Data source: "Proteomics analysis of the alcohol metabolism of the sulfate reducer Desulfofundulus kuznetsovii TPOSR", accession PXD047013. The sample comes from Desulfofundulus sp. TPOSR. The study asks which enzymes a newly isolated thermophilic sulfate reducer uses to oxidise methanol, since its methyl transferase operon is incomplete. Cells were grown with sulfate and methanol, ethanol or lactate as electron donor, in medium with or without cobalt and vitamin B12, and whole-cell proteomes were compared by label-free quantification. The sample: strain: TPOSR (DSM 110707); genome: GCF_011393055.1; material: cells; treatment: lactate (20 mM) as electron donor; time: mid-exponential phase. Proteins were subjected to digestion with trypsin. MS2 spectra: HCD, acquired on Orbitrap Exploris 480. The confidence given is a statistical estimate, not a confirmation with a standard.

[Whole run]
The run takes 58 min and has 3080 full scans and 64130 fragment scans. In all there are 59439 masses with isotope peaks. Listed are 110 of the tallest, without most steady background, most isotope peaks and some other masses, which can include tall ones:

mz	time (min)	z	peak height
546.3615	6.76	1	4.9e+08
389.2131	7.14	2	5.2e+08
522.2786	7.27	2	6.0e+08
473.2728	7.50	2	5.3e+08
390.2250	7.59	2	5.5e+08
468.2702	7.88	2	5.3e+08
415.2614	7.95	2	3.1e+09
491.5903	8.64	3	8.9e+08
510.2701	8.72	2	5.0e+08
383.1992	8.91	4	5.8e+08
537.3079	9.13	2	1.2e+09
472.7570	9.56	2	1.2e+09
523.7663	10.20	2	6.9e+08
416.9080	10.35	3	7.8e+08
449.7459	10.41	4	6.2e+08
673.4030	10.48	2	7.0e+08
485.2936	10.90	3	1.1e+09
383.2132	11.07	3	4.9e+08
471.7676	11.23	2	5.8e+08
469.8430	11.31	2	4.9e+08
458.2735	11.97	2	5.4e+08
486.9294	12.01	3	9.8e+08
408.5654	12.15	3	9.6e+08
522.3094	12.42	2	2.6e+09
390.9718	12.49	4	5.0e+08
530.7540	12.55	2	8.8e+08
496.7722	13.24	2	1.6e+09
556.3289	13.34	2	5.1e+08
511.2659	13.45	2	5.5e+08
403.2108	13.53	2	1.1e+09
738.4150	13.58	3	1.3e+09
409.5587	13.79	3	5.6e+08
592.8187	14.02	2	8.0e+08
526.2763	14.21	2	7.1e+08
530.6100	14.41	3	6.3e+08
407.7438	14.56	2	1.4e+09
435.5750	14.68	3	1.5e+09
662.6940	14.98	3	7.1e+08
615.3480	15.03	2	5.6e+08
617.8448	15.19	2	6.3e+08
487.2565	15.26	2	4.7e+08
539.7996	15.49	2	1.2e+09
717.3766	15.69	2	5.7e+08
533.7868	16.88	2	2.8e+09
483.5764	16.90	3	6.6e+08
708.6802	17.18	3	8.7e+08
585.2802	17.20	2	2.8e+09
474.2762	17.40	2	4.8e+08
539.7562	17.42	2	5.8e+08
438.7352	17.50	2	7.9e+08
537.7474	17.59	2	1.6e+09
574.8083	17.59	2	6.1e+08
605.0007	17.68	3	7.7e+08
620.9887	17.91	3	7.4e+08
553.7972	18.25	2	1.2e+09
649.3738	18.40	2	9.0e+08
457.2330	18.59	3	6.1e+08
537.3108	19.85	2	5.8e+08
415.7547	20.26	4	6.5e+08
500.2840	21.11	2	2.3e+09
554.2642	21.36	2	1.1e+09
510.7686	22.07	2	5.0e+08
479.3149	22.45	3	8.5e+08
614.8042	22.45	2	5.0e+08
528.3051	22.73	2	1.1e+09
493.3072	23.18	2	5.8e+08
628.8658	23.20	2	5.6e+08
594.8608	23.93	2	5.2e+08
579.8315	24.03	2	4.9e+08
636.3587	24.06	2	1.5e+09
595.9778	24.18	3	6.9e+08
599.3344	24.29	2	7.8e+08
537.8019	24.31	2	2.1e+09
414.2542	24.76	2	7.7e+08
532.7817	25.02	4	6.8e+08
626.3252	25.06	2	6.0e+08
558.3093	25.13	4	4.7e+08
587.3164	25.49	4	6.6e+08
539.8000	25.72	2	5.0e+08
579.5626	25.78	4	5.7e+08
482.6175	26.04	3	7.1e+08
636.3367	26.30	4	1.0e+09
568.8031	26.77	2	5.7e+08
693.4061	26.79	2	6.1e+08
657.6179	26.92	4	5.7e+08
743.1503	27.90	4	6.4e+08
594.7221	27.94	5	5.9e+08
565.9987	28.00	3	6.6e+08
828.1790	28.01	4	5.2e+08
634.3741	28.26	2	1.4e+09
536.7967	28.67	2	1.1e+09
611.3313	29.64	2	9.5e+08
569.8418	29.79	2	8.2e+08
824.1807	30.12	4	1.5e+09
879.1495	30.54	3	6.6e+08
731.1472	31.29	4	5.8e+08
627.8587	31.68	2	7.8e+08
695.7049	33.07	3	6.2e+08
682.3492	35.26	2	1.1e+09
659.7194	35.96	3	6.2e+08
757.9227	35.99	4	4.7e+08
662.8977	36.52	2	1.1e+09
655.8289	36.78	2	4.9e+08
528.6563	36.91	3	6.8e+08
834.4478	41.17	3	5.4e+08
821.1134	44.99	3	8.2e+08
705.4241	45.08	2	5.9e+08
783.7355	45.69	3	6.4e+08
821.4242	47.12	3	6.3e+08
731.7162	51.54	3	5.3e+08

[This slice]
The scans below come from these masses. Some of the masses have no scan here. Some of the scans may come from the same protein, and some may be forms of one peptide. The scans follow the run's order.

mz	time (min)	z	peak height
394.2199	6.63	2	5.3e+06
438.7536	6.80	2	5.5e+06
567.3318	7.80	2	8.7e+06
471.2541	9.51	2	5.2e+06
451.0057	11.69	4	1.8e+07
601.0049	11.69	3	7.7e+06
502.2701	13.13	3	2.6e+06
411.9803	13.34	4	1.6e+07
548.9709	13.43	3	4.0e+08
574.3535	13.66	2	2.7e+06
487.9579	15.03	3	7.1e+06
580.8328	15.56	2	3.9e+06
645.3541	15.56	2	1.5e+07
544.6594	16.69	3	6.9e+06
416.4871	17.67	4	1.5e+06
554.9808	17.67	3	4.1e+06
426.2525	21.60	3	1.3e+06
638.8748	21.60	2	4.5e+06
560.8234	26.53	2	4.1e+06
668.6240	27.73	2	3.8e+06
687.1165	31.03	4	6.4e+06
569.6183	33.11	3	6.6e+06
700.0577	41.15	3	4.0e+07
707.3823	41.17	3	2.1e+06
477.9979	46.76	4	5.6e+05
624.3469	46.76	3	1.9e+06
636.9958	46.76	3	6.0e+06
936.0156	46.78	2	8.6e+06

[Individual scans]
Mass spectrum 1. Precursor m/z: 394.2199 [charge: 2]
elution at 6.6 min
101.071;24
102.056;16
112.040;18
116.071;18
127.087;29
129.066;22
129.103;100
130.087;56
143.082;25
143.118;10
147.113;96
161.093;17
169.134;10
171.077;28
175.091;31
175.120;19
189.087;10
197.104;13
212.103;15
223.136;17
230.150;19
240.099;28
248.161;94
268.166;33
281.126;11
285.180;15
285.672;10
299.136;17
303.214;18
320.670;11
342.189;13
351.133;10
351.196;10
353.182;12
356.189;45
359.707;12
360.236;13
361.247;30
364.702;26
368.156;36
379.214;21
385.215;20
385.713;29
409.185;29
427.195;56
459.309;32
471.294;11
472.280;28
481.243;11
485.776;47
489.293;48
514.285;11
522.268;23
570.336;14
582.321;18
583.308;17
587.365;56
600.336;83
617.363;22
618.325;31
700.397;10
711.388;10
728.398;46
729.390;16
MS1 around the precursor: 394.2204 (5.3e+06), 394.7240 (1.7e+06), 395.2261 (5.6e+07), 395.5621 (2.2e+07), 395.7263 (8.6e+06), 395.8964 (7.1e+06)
Fragment annotation: 101.071 immonium Q | 129.103 y1-18 | 130.087 y1-17 | 143.082 a2 | 147.113 y1 | 171.077 b2 | 212.103 T[-18.0106]Q internal | 230.150 y2-18 | 248.161 y2 | 281.126 b3-18 | 299.136 b3 | 342.189 y6-17(2+) | 361.247 y3 | 385.215 precursor-18(2+) | 409.185 b4-18 | 427.195 b4 | 471.294 y4-18 | 472.280 y4-17 | 522.268 b5-18 | 600.336 y5-17 | 617.363 y5 | 700.397 y6
Proposed sequence: ST[-18.0106]QQITK
Confidence in the match: about even
Not ruled out: S[-18.0106]TQQITK [less likely]
The peaks do not settle the modification site.

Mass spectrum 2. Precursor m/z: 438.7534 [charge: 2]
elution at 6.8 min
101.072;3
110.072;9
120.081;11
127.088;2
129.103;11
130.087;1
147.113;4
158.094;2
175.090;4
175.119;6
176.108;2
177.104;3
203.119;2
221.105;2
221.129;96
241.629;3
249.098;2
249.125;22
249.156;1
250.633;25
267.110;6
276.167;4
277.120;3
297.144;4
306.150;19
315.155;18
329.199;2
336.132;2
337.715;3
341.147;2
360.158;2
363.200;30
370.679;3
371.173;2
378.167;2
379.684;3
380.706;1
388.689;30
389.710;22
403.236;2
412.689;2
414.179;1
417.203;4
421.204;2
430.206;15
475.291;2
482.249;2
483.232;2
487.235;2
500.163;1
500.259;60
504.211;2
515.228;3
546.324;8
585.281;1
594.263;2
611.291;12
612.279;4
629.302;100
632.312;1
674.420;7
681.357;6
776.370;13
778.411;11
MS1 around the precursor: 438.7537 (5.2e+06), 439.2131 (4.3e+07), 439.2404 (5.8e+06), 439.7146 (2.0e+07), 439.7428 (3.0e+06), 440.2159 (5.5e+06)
Fragment annotation: 129.103 y1-18 | 130.087 y1-17 | 147.113 y1 | 175.090 a2 | 329.199 y7-17(2+) | 337.715 y7(2+) | 403.236 y8(2+) | 475.291 y5 | 546.324 y6 | 674.420 y7
Proposed sequence: AMKAVSAAK
Confidence in the match: highly likely
Not ruled out: none
Further peaks fit a co-eluting peptide: TFEHSTR/2 at m/z 439.21, with 175.119 y1 | 249.125 b2 | 276.167 y2 | 363.200 y3 | 378.167 b3 | 500.259 y4 | 515.228 b4 | 629.302 y5 | 776.370 y6

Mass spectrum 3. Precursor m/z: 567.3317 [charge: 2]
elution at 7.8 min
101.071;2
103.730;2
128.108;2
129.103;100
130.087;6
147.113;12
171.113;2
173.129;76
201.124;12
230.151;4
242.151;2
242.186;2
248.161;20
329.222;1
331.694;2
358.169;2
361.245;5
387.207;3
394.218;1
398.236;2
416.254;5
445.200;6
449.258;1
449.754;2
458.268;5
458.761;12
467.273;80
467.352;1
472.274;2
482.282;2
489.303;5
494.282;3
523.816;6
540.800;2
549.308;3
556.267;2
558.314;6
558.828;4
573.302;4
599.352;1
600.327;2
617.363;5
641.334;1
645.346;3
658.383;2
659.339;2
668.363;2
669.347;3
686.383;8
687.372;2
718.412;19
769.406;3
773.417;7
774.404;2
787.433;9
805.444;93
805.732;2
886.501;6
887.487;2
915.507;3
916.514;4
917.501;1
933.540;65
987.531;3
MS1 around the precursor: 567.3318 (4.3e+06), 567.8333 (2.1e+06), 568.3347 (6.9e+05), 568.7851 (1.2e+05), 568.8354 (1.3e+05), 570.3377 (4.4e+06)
Fragment annotation: 101.071 immonium Q | 129.103 y1-18 | 130.087 y1-17 | 147.113 y1 | 173.129 a2 | 201.124 b2 | 230.151 y2-18 | 242.151 QI internal | 242.186 IK internal | 248.161 y2 | 329.222 b3 | 361.245 y3 | 394.218 y7-18(2+) | 416.254 b4 | 458.268 y8-18(2+) | 458.761 y8-17(2+) | 467.273 y8(2+) | 472.274 y4-17 | 489.303 y4 | 494.282 b9(2+) | 523.816 y9(2+) | 599.352 y5-18 | 617.363 y5 | 718.412 y6 | 773.417 b7 | 787.433 y7-18 | 805.444 y7 | 886.501 b8 | 916.514 y8-17 | 933.540 y8
Proposed sequence: SIKSTQQITK
Confidence in the match: almost certain
Not ruled out: none

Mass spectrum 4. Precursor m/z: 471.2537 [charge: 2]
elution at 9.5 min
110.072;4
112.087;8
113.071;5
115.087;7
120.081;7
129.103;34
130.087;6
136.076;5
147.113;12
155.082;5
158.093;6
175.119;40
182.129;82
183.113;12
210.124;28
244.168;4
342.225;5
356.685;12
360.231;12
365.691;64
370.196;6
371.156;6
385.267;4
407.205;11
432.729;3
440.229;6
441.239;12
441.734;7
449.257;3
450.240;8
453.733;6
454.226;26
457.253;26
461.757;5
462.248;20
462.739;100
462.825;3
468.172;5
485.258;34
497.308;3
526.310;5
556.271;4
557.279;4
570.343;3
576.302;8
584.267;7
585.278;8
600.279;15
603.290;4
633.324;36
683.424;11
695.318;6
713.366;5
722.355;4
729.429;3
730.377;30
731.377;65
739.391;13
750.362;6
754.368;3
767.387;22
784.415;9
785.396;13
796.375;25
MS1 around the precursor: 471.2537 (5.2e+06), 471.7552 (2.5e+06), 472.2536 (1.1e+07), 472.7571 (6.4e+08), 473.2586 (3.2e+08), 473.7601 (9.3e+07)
Fragment annotation: 112.087 immonium R-17 | 120.081 immonium F | 136.076 immonium Y | 158.093 y1-17 | 175.119 y1 | 342.225 b3 | 407.205 y6(2+) | 440.229 b4-17 | 457.253 b4 | 462.248 precursor-18(2+) | 462.739 precursor-17(2+) | 600.279 y4 | 603.290 b5-17 | 739.391 a6 | 750.362 b6-17 | 767.387 b6 | 796.375 y6-17
Proposed sequence: KGRDYFR
Confidence in the match: highly likely
Not ruled out: none

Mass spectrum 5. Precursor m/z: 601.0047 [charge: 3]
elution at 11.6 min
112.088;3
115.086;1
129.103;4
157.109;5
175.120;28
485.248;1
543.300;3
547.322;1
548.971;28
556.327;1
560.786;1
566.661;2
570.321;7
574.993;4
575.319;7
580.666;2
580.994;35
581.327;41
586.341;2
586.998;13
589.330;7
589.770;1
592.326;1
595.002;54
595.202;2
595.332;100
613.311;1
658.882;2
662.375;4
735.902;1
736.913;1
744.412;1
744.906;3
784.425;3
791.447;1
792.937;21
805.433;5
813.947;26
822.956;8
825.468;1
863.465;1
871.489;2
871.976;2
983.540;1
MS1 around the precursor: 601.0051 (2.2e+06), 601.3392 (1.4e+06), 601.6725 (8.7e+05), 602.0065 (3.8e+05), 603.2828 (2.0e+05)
Fragment annotation: 112.088 immonium R-17 | 157.109 y1-18 | 175.120 y1 | 485.248 b4 | 548.971 y14(3+) | 570.321 b10(2+) | 586.341 y10-17(2+) | 595.002 precursor-18(3+) | 595.332 precursor-17(3+) | 613.311 b5 | 658.882 y11(2+) | 662.375 y5 | 735.902 b13(2+) | 805.433 b14-17(2+) | 813.947 b14(2+) | 822.956 y14(2+) | 825.468 b7 | 983.540 b9
Proposed sequence: RAQEQVLSARPYARR
Confidence in the match: almost certain
Not ruled out: none

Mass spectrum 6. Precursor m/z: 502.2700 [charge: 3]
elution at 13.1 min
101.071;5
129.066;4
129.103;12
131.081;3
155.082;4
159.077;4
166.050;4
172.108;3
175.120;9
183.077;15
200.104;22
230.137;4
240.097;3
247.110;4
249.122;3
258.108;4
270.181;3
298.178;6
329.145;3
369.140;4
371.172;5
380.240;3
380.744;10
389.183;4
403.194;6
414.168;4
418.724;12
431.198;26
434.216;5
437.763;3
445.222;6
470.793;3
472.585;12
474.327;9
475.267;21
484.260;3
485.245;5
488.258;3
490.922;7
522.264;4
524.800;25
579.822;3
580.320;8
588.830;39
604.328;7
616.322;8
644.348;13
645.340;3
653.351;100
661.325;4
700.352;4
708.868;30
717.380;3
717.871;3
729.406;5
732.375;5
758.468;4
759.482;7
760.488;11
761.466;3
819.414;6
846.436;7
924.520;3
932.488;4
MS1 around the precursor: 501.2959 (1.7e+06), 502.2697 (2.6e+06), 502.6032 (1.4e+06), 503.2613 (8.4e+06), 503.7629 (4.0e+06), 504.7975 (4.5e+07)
Fragment annotation: 101.071 immonium Q | 131.081 SA-28 internal | 159.077 SA internal | 172.108 a2 | 175.120 y1 | 183.077 b2-17 | 200.104 b2 | 240.097 QE-18 internal | 258.108 QE internal | 329.145 b3 | 418.724 y7(2+) | 475.267 y8(2+) | 522.264 y4 | 524.800 y9(2+) | 579.822 y10-18(2+) | 580.320 y10-17(2+) | 588.830 y10(2+) | 644.348 y11-18(2+) | 653.351 y11(2+) | 708.868 y12-17(2+) | 717.380 y12(2+) | 732.375 y6-17 | 819.414 y7-17
Proposed sequence: AQEQVLSARP[+15.9949]YAR
Confidence in the match: more likely than not
Not ruled out: none

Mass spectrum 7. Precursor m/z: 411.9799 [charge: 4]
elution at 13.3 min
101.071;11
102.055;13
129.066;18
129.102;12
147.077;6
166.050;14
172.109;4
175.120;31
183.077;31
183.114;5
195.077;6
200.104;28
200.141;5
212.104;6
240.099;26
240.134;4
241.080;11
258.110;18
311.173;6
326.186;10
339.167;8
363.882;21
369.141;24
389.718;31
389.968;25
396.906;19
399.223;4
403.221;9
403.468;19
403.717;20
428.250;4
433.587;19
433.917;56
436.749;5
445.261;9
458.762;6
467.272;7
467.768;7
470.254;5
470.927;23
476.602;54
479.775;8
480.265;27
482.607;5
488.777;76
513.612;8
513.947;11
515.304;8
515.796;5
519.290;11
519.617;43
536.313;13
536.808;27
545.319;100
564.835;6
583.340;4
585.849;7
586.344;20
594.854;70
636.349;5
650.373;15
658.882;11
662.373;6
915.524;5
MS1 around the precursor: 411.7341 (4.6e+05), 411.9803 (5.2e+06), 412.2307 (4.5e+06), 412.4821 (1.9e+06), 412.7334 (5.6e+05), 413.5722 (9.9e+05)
Compared with scan 5, the neutral mass is about 156.10 Da lighter. The peaks in common include scan 5's y1, y5 and y11(2+).
Fragment annotation: 101.071 immonium Q | 102.055 immonium E | 172.109 a2 | 175.120 y1 | 183.077 b2-17 | 200.104 b2 | 240.099 QE-18 internal | 258.110 QE internal | 326.186 y8(3+) | 363.882 y9(3+) | 396.906 y10(3+) | 428.250 QVLS internal | 436.749 y7-17(2+) | 445.261 y7(2+) | 479.775 y8-18(2+) | 480.265 y8-17(2+) | 482.607 y12(3+) | 488.777 y8(2+) | 536.313 y9-18(2+) | 536.808 y9-17(2+) | 545.319 y9(2+) | 585.849 y10-18(2+) | 586.344 y10-17(2+) | 594.854 y10(2+) | 650.373 y11-17(2+) | 658.882 y11(2+) | 662.373 y5
Proposed sequence: AQEQVLSARPYARR
Confidence in the match: almost certain
Not ruled out: none

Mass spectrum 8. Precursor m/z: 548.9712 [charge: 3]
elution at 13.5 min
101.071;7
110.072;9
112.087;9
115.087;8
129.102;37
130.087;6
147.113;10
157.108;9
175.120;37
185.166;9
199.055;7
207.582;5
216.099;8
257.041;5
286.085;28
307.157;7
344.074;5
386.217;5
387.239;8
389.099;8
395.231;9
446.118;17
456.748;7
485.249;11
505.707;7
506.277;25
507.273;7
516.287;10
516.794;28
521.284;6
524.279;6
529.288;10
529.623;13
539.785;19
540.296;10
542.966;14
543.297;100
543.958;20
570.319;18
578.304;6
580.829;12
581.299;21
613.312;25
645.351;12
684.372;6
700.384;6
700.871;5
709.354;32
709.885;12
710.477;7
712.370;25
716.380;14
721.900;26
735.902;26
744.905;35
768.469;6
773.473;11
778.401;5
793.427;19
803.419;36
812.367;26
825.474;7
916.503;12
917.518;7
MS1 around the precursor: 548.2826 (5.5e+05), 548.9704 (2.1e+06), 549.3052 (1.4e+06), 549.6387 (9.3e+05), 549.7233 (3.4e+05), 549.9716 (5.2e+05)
Against scan 5, the neutral mass is about 156.10 Da lighter. Recurring here: that scan's b4, b5, b7, b10(2+), b13(2+) and y1. Shifted by that mass, divided by the ion's charge: scan 5's y5 to 506.277 (y4 here), y11(2+) to 580.829 (y10(2+) here), y14(2+) to 744.905 (y13(2+) here).
Fragment annotation: 101.071 immonium Q | 112.087 immonium R-17 | 157.108 y1-18 | 175.120 y1 | 307.157 b5(2+) | 456.748 b8(2+) | 485.249 b4 | 506.277 y4 | 516.794 y9(2+) | 542.966 precursor-18(3+) | 543.297 precursor-17(3+) | 570.319 b10(2+) | 580.829 y10(2+) | 613.312 b5 | 645.351 y11(2+) | 700.384 b12(2+) | 700.871 y12-17(2+) | 712.370 b6 | 716.380 y6-17 | 735.902 b13(2+) | 744.905 y13(2+) | 803.419 y7-17 | 825.474 b7 | 916.503 y8-17
Proposed sequence: RAQEQVLSARPYAR
Confidence in the match: almost certain
Not ruled out: none

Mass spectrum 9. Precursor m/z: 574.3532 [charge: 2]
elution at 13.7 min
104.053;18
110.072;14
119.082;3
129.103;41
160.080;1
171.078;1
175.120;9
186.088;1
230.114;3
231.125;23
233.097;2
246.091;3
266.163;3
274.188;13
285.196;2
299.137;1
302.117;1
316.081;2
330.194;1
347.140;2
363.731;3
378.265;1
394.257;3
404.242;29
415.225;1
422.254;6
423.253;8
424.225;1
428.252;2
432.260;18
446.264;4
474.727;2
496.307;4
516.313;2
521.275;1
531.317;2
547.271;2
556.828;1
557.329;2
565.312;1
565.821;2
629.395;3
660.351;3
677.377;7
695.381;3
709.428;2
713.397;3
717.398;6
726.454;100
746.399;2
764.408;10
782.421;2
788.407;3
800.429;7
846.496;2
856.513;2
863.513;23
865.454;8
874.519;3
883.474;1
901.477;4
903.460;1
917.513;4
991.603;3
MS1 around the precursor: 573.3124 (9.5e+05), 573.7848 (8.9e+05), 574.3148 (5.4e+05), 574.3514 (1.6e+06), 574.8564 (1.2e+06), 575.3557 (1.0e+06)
Fragment annotation: 110.072 immonium H | 129.103 a2 | 175.120 y1 | 266.163 KH internal | 274.188 y2 | 285.196 b3 | 363.731 y6(2+) | 394.257 a4 | 404.242 b4-18 | 422.254 b4 | 423.253 y7-18(2+) | 432.260 y7(2+) | 496.307 y8(2+) | 516.313 y4 | 629.395 y5 | 709.428 y6-17 | 726.454 y6 | 856.513 b8-18 | 863.513 y7 | 874.519 b8 | 991.603 y8
Proposed sequence: GVKHPLLEVR
Confidence in the match: almost certain
Not ruled out: none

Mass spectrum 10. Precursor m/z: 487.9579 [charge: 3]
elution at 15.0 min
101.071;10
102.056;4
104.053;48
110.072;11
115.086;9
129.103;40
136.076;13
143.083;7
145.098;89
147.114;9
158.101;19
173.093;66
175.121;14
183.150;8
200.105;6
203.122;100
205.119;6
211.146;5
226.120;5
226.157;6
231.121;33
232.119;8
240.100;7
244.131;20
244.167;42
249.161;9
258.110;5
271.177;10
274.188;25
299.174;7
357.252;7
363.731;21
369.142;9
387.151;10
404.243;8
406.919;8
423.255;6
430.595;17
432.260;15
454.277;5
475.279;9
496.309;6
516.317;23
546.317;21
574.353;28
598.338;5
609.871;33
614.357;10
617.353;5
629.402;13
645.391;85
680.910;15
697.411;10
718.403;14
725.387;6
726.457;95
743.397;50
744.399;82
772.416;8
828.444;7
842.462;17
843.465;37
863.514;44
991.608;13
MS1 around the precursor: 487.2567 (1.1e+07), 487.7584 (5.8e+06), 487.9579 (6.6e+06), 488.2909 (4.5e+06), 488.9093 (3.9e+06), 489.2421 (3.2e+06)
Relative to scan 9, this peptide measures about 314.16 Da heavier. Shared peaks include scan 9's y4, y5, y6, y6(2+), y7, y7(2+), y8 and y8(2+).
Fragment annotation: 102.056 immonium E | 110.072 immonium H | 115.086 AA-28 internal | 143.083 AA internal | 145.098 a2 | 173.093 b2 | 175.121 y1 | 183.150 PL-28 internal | 200.105 AAG internal | 211.146 PL internal | 226.120 b3-18 | 244.131 b3 | 274.188 y2 | 299.174 AAGV internal | 363.731 y6(2+) | 406.919 y11(3+) | 423.255 y7-18(2+) | 430.595 y12(3+) | 432.260 y7(2+) | 454.277 y13(3+) | 496.309 y8(2+) | 516.317 y4 | 574.353 y10(2+) | 609.871 y11(2+) | 629.402 y5 | 645.391 y12(2+) | 680.910 y13(2+) | 718.403 b8-18 | 726.457 y6 | 863.514 y7 | 991.608 y8
Proposed sequence: TAAAGVKHPLLEVR
Confidence in the match: almost certain
Not ruled out: none

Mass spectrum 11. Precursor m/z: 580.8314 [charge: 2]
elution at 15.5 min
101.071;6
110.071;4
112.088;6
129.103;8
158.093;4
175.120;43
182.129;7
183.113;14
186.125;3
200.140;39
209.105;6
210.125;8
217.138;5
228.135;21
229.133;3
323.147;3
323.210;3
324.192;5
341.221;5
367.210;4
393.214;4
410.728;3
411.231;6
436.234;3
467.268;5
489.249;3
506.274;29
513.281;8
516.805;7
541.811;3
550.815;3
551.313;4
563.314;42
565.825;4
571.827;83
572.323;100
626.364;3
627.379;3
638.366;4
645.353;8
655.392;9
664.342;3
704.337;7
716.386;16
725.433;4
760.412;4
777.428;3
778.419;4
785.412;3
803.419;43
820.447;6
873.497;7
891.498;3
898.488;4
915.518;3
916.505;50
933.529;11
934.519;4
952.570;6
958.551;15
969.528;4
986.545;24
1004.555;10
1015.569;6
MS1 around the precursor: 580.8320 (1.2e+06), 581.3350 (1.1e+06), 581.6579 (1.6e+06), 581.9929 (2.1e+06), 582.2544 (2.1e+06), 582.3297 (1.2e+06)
Relative to scan 8, this peptide measures about 484.24 Da lighter. Shared peaks include scan 8's y1, y4 and y9(2+). Moved by the same mass: that scan's b7 to 341.221 (b3 here).
Fragment annotation: 101.071 a1 | 112.088 immonium R-17 | 158.093 y1-17 | 175.120 y1 | 200.140 a2 | 210.125 b2-18 | 228.135 b2 | 229.133 y2-17 | 323.210 b3-18 | 324.192 b3-17 | 341.221 b3 | 367.210 y6(2+) | 410.728 y7(2+) | 411.231 b4-17 | 467.268 y8(2+) | 489.249 y4-17 | 506.274 y4 | 516.805 y9(2+) | 571.827 precursor-18(2+) | 572.323 precursor-17(2+) | 638.366 b6-17 | 645.353 y5-17 | 655.392 b6 | 716.386 y6-17 | 803.419 y7-17 | 820.447 y7 | 898.488 b8-17 | 915.518 b8 | 916.505 y8-17 | 933.529 y8 | 958.551 a9 | 969.528 b9-17 | 986.545 b9 | 1015.569 y9-17
Proposed sequence: QVLSARPYAR
Confidence in the match: almost certain
Not ruled out: none

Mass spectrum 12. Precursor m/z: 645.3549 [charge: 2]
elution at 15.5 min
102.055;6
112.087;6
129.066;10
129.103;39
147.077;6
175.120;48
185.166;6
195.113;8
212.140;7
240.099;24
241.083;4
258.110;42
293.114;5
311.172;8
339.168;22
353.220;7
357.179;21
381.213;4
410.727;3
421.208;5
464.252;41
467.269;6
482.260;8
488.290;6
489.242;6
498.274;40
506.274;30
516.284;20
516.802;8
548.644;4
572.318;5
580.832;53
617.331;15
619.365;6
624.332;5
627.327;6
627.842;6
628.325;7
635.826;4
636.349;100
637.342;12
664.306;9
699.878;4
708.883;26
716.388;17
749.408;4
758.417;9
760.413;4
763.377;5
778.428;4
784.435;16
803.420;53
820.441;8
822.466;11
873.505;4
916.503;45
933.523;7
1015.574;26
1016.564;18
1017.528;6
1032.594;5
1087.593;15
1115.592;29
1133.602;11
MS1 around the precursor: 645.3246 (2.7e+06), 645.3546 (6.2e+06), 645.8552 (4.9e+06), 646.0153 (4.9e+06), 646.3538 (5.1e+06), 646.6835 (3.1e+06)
Compared with scan 11, this peptide measures about 129.05 Da heavier. The two peak together, so the shorter may have broken off the longer in the ion source. The peaks in common include that scan's y1, y4, y7, y7(2+), y8, y8(2+) and y9(2+). Shifted by that mass: that scan's b2 to 357.179 (b3 here), b6 to 784.435 (b7 here), b9 to 1115.592 (b10 here).
Fragment annotation: 102.055 a1 | 112.087 immonium R-17 | 175.120 y1 | 240.099 b2-18 | 241.083 b2-17 | 258.110 b2 | 339.168 b3-18 | 357.179 b3 | 410.727 y7(2+) | 467.269 y8(2+) | 489.242 y4-17 | 506.274 y4 | 516.802 y9(2+) | 572.318 y10-17(2+) | 580.832 y10(2+) | 628.325 b6 | 636.349 precursor-18(2+) | 716.388 y6-17 | 784.435 b7 | 803.420 y7-17 | 820.441 y7 | 916.503 y8-17 | 933.523 y8 | 1015.574 y9-17 | 1032.594 y9 | 1087.593 a10 | 1115.592 b10
Proposed sequence: EQVLSARPYAR
Confidence in the match: almost certain
Not ruled out: none

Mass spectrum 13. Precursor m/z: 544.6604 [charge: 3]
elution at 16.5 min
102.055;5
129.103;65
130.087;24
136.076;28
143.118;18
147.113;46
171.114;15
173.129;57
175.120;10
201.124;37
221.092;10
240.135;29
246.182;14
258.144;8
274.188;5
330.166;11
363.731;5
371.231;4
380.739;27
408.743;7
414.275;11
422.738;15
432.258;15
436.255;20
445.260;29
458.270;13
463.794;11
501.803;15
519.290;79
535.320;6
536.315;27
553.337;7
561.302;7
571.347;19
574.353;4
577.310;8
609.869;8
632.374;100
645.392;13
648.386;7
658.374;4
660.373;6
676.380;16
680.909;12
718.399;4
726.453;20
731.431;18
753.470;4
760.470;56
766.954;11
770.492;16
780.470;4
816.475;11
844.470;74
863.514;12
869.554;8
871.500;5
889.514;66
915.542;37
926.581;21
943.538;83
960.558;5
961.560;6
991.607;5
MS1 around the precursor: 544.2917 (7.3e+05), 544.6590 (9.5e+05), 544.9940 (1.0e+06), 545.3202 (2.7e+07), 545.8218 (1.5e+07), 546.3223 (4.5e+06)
Relative to scan 10, this peptide measures about 170.11 Da heavier. Shared peaks include scan 10's y6(2+), y7, y7(2+), y8, y10(2+), y11(2+), y12(2+) and y13(2+).
Fragment annotation: 102.055 immonium E | 143.118 a2 | 171.114 b2 | 175.120 y1 | 274.188 y2 | 363.731 y6(2+) | 432.258 y7(2+) | 574.353 y10(2+) | 609.869 y11(2+) | 645.392 y12(2+) | 680.909 y13(2+) | 726.453 y6 | 731.431 y14(2+) | 766.954 y15(2+) | 863.514 y7 | 991.607 y8
Proposed sequence: VATAAAGVKHPLLEVR
Confidence in the match: highly likely
Not ruled out: none
Further peaks fit a co-eluting peptide: SLEKLSSGLR/2 at m/z 545.32, with 201.124 b2 | 330.166 b3 | 519.290 y5 | 571.347 b5 | 632.374 y6 | 760.470 y7 | 889.514 y8

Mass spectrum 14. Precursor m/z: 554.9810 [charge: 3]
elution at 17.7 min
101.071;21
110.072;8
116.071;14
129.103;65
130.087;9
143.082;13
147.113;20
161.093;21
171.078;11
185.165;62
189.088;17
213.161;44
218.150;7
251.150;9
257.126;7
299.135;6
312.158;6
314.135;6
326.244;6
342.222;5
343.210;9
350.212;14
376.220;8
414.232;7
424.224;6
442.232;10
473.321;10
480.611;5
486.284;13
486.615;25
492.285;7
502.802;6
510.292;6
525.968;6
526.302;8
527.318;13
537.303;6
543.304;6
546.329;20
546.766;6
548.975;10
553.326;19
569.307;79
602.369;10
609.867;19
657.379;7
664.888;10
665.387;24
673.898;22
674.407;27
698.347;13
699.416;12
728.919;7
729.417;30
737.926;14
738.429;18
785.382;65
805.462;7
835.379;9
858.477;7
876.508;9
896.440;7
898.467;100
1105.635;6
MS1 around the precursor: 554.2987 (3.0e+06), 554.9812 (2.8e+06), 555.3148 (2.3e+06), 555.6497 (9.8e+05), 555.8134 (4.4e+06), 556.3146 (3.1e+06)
Fragment annotation: 101.071 immonium Q | 129.103 y1-18 | 130.087 y1-17 | 147.113 y1 | 161.093 a2 | 171.078 b2-18 | 189.088 b2 | 218.150 y2 | 299.135 b3-18 | 376.220 y4 | 492.285 y14(3+) | 502.802 y10(2+) | 525.968 y15(3+) | 526.302 y15(3+) M+1 | 546.329 y6 | 548.975 precursor-18(3+) | 553.326 y11(2+) | 609.867 y12(2+) | 664.888 y13-18(2+) | 665.387 y13-17(2+) | 673.898 y13(2+) | 728.919 y14-18(2+) | 729.417 y14-17(2+) | 737.926 y14(2+) | 738.429 y14(2+) M+1 | 805.462 y8 | 858.477 b8 | 876.508 y9 | 1105.635 y11
Proposed sequence: STQQITKAMKAVSAAK
Confidence in the match: almost certain
Not ruled out: none

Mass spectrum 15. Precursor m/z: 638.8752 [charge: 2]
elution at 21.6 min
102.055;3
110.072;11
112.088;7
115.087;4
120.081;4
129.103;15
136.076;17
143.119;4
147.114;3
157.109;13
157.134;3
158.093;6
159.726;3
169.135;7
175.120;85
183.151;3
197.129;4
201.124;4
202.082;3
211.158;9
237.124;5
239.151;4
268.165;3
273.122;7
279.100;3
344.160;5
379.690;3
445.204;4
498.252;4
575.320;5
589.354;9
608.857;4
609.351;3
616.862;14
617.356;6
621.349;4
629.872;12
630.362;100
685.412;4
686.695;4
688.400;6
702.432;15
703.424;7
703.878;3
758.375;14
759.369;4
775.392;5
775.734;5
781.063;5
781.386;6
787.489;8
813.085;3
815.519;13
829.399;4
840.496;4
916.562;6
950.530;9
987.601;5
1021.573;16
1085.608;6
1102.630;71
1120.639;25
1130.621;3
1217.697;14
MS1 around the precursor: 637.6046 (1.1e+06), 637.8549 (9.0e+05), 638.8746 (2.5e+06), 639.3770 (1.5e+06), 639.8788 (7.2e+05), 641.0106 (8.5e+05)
Fragment annotation: 112.088 immonium R-17 | 136.076 immonium Y | 157.109 y1-18 | 158.093 y1-17 | 175.120 y1 | 239.151 b2-17 | 273.122 y2-17 | 344.160 y3-17 | 445.204 y4-17 | 575.320 y5 | 589.354 b5 | 629.872 precursor-18(2+) | 630.362 precursor-17(2+) | 685.412 b6-17 | 688.400 y6 | 702.432 b6 | 815.519 b7 | 916.562 b8 | 950.530 y8 | 987.601 b9 | 1021.573 y9 | 1085.608 b10-17 | 1102.630 b10 | 1120.639 y10
Proposed sequence: RVAYVLITADR
Confidence in the match: almost certain
Not ruled out: none

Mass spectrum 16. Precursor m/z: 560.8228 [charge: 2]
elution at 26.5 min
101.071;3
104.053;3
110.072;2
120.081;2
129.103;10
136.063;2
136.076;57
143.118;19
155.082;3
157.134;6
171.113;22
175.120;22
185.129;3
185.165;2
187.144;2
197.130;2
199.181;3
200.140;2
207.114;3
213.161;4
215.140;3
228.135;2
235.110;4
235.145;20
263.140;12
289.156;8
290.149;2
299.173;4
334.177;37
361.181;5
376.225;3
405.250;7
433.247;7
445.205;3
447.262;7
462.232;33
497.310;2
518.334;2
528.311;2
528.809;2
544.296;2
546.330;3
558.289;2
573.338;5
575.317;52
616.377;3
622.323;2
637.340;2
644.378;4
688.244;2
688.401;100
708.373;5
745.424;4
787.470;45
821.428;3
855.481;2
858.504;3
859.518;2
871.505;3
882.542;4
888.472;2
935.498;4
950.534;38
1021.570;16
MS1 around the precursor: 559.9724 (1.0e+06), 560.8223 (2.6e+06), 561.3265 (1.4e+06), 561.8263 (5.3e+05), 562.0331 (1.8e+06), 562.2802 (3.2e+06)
Fragment annotation: 136.076 immonium Y | 143.118 a2 | 171.113 b2 | 175.120 y1 | 185.165 VI-28 internal | 187.144 IT-28 internal | 197.130 IT-18 internal | 207.114 AY-28 internal | 213.161 VI internal | 215.140 IT internal | 235.110 AY internal | 235.145 YV-28 internal | 263.140 YV internal | 290.149 y2 | 334.177 b3 | 361.181 y3 | 376.225 YVI internal | 405.250 a4 | 433.247 b4 | 445.205 y4-17 | 447.262 AYVI internal | 462.232 y4 | 518.334 a5 | 546.330 b5 | 558.289 y5-17 | 575.317 y5 | 688.401 y6 | 787.470 y7 | 950.534 y8 | 1021.570 y9
Proposed sequence: VAYVIITADR
Confidence in the match: about even
Not ruled out: VAYVLITADR [about even]
The I/L forms fit the peaks equally well.

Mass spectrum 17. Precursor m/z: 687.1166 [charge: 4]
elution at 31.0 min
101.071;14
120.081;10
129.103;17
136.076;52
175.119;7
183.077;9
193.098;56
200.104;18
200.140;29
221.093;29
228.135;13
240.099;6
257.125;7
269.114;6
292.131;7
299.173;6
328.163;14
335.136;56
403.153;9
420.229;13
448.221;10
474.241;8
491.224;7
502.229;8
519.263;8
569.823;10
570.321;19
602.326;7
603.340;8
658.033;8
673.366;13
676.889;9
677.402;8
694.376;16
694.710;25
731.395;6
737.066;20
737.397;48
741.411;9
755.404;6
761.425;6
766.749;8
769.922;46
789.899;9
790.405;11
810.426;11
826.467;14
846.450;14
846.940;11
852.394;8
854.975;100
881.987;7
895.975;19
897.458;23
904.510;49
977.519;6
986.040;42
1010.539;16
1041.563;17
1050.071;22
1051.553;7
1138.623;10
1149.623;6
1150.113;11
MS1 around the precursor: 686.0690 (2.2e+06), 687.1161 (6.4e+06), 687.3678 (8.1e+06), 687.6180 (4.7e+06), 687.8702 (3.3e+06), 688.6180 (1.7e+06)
Fragment annotation: 101.071 immonium Q | 136.076 immonium Y | 175.119 y1 | 193.098 a2 | 200.104 AQ internal | 200.140 NI-28 internal | 221.093 b2 | 228.135 NI internal | 257.125 QQ internal | 292.131 QY internal | 299.173 NIA internal | 328.163 AQQ internal | 335.136 b3 | 420.229 a4 | 448.221 b4 | 491.224 AQQY internal | 502.229 b5-17 | 519.263 b5 | 569.823 y10(2+) | 570.321 y16(3+) | 602.326 y5 | 603.340 y17(3+) | 673.366 y6 | 676.889 y12(2+) | 741.411 y13(2+) | 766.749 y21(3+) | 769.922 y14(2+) | 810.426 y7 | 826.467 y15(2+) | 854.975 y16(2+) | 897.458 y8 | 904.510 y17(2+) | 986.040 y18(2+) | 1010.539 y9 | 1041.563 y19-17(2+) | 1050.071 y19(2+) | 1149.623 y21(2+)
Proposed sequence: GYNIAQQYVGLGETIKLSHAQEVAR
Confidence in the match: almost certain
Not ruled out: none

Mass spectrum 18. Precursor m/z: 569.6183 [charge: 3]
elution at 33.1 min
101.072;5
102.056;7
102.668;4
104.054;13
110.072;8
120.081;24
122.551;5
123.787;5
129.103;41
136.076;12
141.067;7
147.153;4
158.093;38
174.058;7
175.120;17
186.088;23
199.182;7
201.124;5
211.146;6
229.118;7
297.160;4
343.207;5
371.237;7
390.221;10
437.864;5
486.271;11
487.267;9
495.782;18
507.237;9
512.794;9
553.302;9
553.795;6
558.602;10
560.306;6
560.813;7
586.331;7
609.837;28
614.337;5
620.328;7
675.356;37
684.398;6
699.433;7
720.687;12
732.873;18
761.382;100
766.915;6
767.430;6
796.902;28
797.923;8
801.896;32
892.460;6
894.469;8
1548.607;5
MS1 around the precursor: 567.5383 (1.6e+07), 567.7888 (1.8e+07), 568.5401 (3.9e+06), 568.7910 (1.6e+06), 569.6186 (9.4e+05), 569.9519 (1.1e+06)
Fragment annotation: 104.054 immonium M | 158.093 a2 | 175.120 y1 | 186.088 b2 | 201.124 LS internal | 229.118 ID internal | 486.271 DRLT internal | 487.267 y8-17(2+) | 495.782 y8(2+) | 507.237 y4 | 553.302 y9(2+) | 609.837 y10(2+) | 620.328 y5 | 675.356 y11(2+) | 732.873 y12(2+) | 761.382 y13(2+) | 796.902 y14(2+)
Proposed sequence: NAGDMIDRLTLSMNR
Confidence in the match: almost certain
Not ruled out: none

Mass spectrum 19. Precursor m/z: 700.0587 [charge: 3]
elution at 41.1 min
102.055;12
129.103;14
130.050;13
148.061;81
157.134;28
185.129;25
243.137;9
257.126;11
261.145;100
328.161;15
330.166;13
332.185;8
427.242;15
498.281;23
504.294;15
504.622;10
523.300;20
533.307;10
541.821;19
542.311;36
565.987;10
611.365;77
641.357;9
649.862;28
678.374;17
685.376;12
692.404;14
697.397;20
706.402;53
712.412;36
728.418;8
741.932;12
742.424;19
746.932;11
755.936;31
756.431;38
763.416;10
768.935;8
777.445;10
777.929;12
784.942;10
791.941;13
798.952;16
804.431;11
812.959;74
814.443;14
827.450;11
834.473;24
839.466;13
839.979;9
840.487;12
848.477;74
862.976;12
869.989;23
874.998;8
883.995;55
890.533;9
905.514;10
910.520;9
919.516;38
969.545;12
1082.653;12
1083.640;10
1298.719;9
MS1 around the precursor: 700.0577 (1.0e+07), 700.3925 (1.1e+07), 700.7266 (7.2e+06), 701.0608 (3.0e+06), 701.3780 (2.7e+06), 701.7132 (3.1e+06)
Fragment annotation: 102.055 immonium E | 130.050 y1-18 | 148.061 y1 | 157.134 AI-28 internal | 185.129 AI internal | 243.137 y2-18 | 257.126 GGAA internal | 261.145 y2 | 330.166 EIS internal | 332.185 y3 | 427.242 b4 | 498.281 b5 | 533.307 b10-17(2+) | 541.821 b10(2+) | 611.365 b6 | 649.862 b12(2+) | 697.397 b13-18(2+) | 706.402 b13(2+) | 712.412 b7 | 746.932 b14-18(2+) | 755.936 b14(2+) | 791.941 y16-18(2+) | 812.959 b16(2+) | 839.466 b17-18(2+) | 848.477 b17(2+) | 862.976 y18-18(2+) | 874.998 b18-18(2+) | 883.995 b18(2+) | 919.516 b19(2+) | 969.545 b9 | 1298.719 b12
Proposed sequence: ARQAAITKEISEIVGGAAALE
Confidence in the match: almost certain
Not ruled out: none

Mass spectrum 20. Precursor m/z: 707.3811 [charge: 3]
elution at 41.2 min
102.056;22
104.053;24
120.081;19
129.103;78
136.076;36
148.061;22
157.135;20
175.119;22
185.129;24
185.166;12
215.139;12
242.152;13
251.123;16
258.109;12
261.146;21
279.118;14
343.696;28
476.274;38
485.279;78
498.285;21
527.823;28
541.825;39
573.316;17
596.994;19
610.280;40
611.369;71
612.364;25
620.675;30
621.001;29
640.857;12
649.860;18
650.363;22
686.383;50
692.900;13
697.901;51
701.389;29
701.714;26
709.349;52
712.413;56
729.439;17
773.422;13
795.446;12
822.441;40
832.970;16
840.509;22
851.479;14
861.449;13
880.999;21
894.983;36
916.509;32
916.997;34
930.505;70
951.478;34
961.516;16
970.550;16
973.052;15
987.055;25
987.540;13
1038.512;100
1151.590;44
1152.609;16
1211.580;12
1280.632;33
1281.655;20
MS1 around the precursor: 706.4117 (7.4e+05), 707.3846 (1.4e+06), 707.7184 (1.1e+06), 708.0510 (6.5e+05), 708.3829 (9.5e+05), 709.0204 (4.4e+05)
Fragment annotation: no assignments
Proposed sequence: no reliable match

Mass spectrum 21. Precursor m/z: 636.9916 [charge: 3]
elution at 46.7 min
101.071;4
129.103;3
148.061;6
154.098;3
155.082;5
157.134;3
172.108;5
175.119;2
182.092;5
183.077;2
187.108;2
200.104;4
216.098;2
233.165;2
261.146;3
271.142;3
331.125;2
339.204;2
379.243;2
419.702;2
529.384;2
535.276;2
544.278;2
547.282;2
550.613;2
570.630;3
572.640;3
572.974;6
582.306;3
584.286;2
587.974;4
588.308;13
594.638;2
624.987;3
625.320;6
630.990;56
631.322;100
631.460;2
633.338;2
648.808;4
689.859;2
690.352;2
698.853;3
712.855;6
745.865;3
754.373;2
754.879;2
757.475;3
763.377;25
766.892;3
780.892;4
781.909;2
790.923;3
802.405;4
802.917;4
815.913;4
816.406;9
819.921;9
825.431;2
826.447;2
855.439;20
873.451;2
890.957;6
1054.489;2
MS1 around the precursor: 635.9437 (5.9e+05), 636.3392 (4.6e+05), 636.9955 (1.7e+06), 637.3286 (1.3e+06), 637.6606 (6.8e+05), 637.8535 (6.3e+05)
Fragment annotation: 101.071 a1 | 148.061 y1 | 172.108 a2 | 182.092 b2-18 | 183.077 b2-17 | 200.104 b2 | 261.146 y2 | 271.142 b3 | 570.630 y17(3+) | 588.308 y7 | 630.990 precursor-18(3+) | 631.322 precursor-17(3+) | 689.859 b13(2+) | 712.855 y14(2+) | 754.373 y15-18(2+) | 754.879 y15-18(2+) M+1 | 763.377 y15(2+) | 780.892 b16-17(2+) | 815.913 b17-18(2+) | 816.406 b17-17(2+) | 819.921 y16(2+) | 855.439 y17(2+) | 890.957 y18(2+) | 1054.489 y11
Proposed sequence: QAAITKEISEIVGGAAALE + a calcium ion in place of two protons (+37.947 Da) (site open)
Confidence in the match: highly likely
Not ruled out: none

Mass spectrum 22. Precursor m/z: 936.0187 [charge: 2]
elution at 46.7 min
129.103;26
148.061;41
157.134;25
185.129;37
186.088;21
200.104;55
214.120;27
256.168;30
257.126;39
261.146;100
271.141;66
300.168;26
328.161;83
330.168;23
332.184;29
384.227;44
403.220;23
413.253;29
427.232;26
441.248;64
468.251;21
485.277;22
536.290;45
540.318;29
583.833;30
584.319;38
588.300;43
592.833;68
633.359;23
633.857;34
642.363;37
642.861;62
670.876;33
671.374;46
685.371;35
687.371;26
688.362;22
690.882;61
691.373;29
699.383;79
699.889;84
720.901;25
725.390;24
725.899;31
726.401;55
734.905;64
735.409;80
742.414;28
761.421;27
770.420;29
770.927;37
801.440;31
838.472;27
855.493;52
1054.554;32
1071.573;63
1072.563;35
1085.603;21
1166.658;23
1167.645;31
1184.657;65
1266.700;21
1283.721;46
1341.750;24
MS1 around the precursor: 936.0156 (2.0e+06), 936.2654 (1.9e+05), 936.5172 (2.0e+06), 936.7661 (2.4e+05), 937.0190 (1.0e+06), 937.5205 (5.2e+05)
Relative to scan 21, the neutral mass is about 37.93 Da lighter. Recurring here: scan 21's b2, b3, y1, y2 and y7.
Fragment annotation: 148.061 y1 | 157.134 AI-28 internal | 185.129 AI internal | 186.088 GGA internal | 200.104 b2 | 214.120 VGG internal | 256.168 AAI internal | 257.126 GGAA internal | 261.146 y2 | 271.141 b3 | 330.168 EIS internal | 332.184 y3 | 384.227 b4 | 403.220 y4 | 468.251 b5-17 | 485.277 b5 | 536.290 b10(2+) | 583.833 b11-18(2+) | 584.319 b11-17(2+) | 588.300 y7 | 592.833 b11(2+) | 633.359 b12-18(2+) | 633.857 b12-17(2+) | 642.363 b12(2+) | 670.876 b13(2+) | 671.374 b13(2+) M+1 | 685.371 y14-17(2+) | 687.371 y8 | 690.882 b14-17(2+) | 699.383 b14(2+) | 699.889 b14(2+) M+1 | 725.390 b7-17 | 725.899 b15-18(2+) | 726.401 b15-17(2+) | 734.905 b15(2+) | 735.409 y15-18(2+) | 742.414 b7 | 761.421 b16-18(2+) | 770.420 b16(2+) | 770.927 b16(2+) M+1 | 838.472 b8-17 | 855.493 b8 | 1054.554 b10-17 | 1071.573 b10 | 1166.658 b11-18 | 1167.645 b11-17 | 1184.657 b11 | 1266.700 b12-17 | 1283.721 b12
Proposed sequence: QAAITKEISEIVGGAAALE
Confidence in the match: almost certain
Not ruled out: none

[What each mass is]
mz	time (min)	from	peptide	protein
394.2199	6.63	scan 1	ST[-18.0106]QQITK (site uncertain)	atpG
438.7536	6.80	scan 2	AMKAVSAAK	atpG
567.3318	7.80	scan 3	SIKSTQQITK	atpG
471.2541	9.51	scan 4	KGRDYFR	atpG
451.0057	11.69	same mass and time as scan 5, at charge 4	RAQEQVLSARPYARR	atpG
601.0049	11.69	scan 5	RAQEQVLSARPYARR	atpG
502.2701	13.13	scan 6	AQEQVLSARP[+15.9949]YAR (uncertain)	atpG, if the peptide is right
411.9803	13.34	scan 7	AQEQVLSARPYARR	atpG
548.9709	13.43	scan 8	RAQEQVLSARPYAR	atpG
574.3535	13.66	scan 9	GVKHPLLEVR	atpG
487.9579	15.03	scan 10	TAAAGVKHPLLEVR	atpG
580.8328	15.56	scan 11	QVLSARPYAR	atpG
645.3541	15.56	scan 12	EQVLSARPYAR	atpG
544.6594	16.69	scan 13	VATAAAGVKHPLLEVR	atpG
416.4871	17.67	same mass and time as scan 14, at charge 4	STQQITKAMKAVSAAK	atpG
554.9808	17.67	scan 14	STQQITKAMKAVSAAK	atpG
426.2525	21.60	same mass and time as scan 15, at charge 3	RVAYVLITADR	atpG
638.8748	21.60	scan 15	RVAYVLITADR	atpG
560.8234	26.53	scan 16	VAYVIITADR (I or L uncertain)	atpG
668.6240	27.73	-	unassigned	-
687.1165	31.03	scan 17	GYNIAQQYVGLGETIKLSHAQEVAR	atpG
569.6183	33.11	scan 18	NAGDMIDRLTLSMNR	atpG
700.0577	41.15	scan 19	ARQAAITKEISEIVGGAAALE	atpG
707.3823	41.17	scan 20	unassigned	-
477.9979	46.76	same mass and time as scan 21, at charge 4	QAAITKEISEIVGGAAALE, carrying a calcium ion in place of two protons (+37.947 Da) at an undetermined site	atpG
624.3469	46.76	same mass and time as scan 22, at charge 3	QAAITKEISEIVGGAAALE	atpG
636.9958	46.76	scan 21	QAAITKEISEIVGGAAALE with a calcium ion in place of two protons (+37.947 Da) (unlocalised)	atpG
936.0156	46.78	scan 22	QAAITKEISEIVGGAAALE	atpG

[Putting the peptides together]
- Scans 1, 2, 3, 4, 5, 7, 8, 9, 10, 11, 12, 13, 14, 15, 16, 17, 18, 19, 21 and 22: 19 peptides of ATP synthase gamma chain (atpG, A0A1M6HNZ6, Desulfofundulus thermosubterraneus). These scans cover residues 13-31, 34-48, 56-71, 75-85, 118-124, 127-151 and 253-288 of its 288 residues. Scan 6 may belong here too.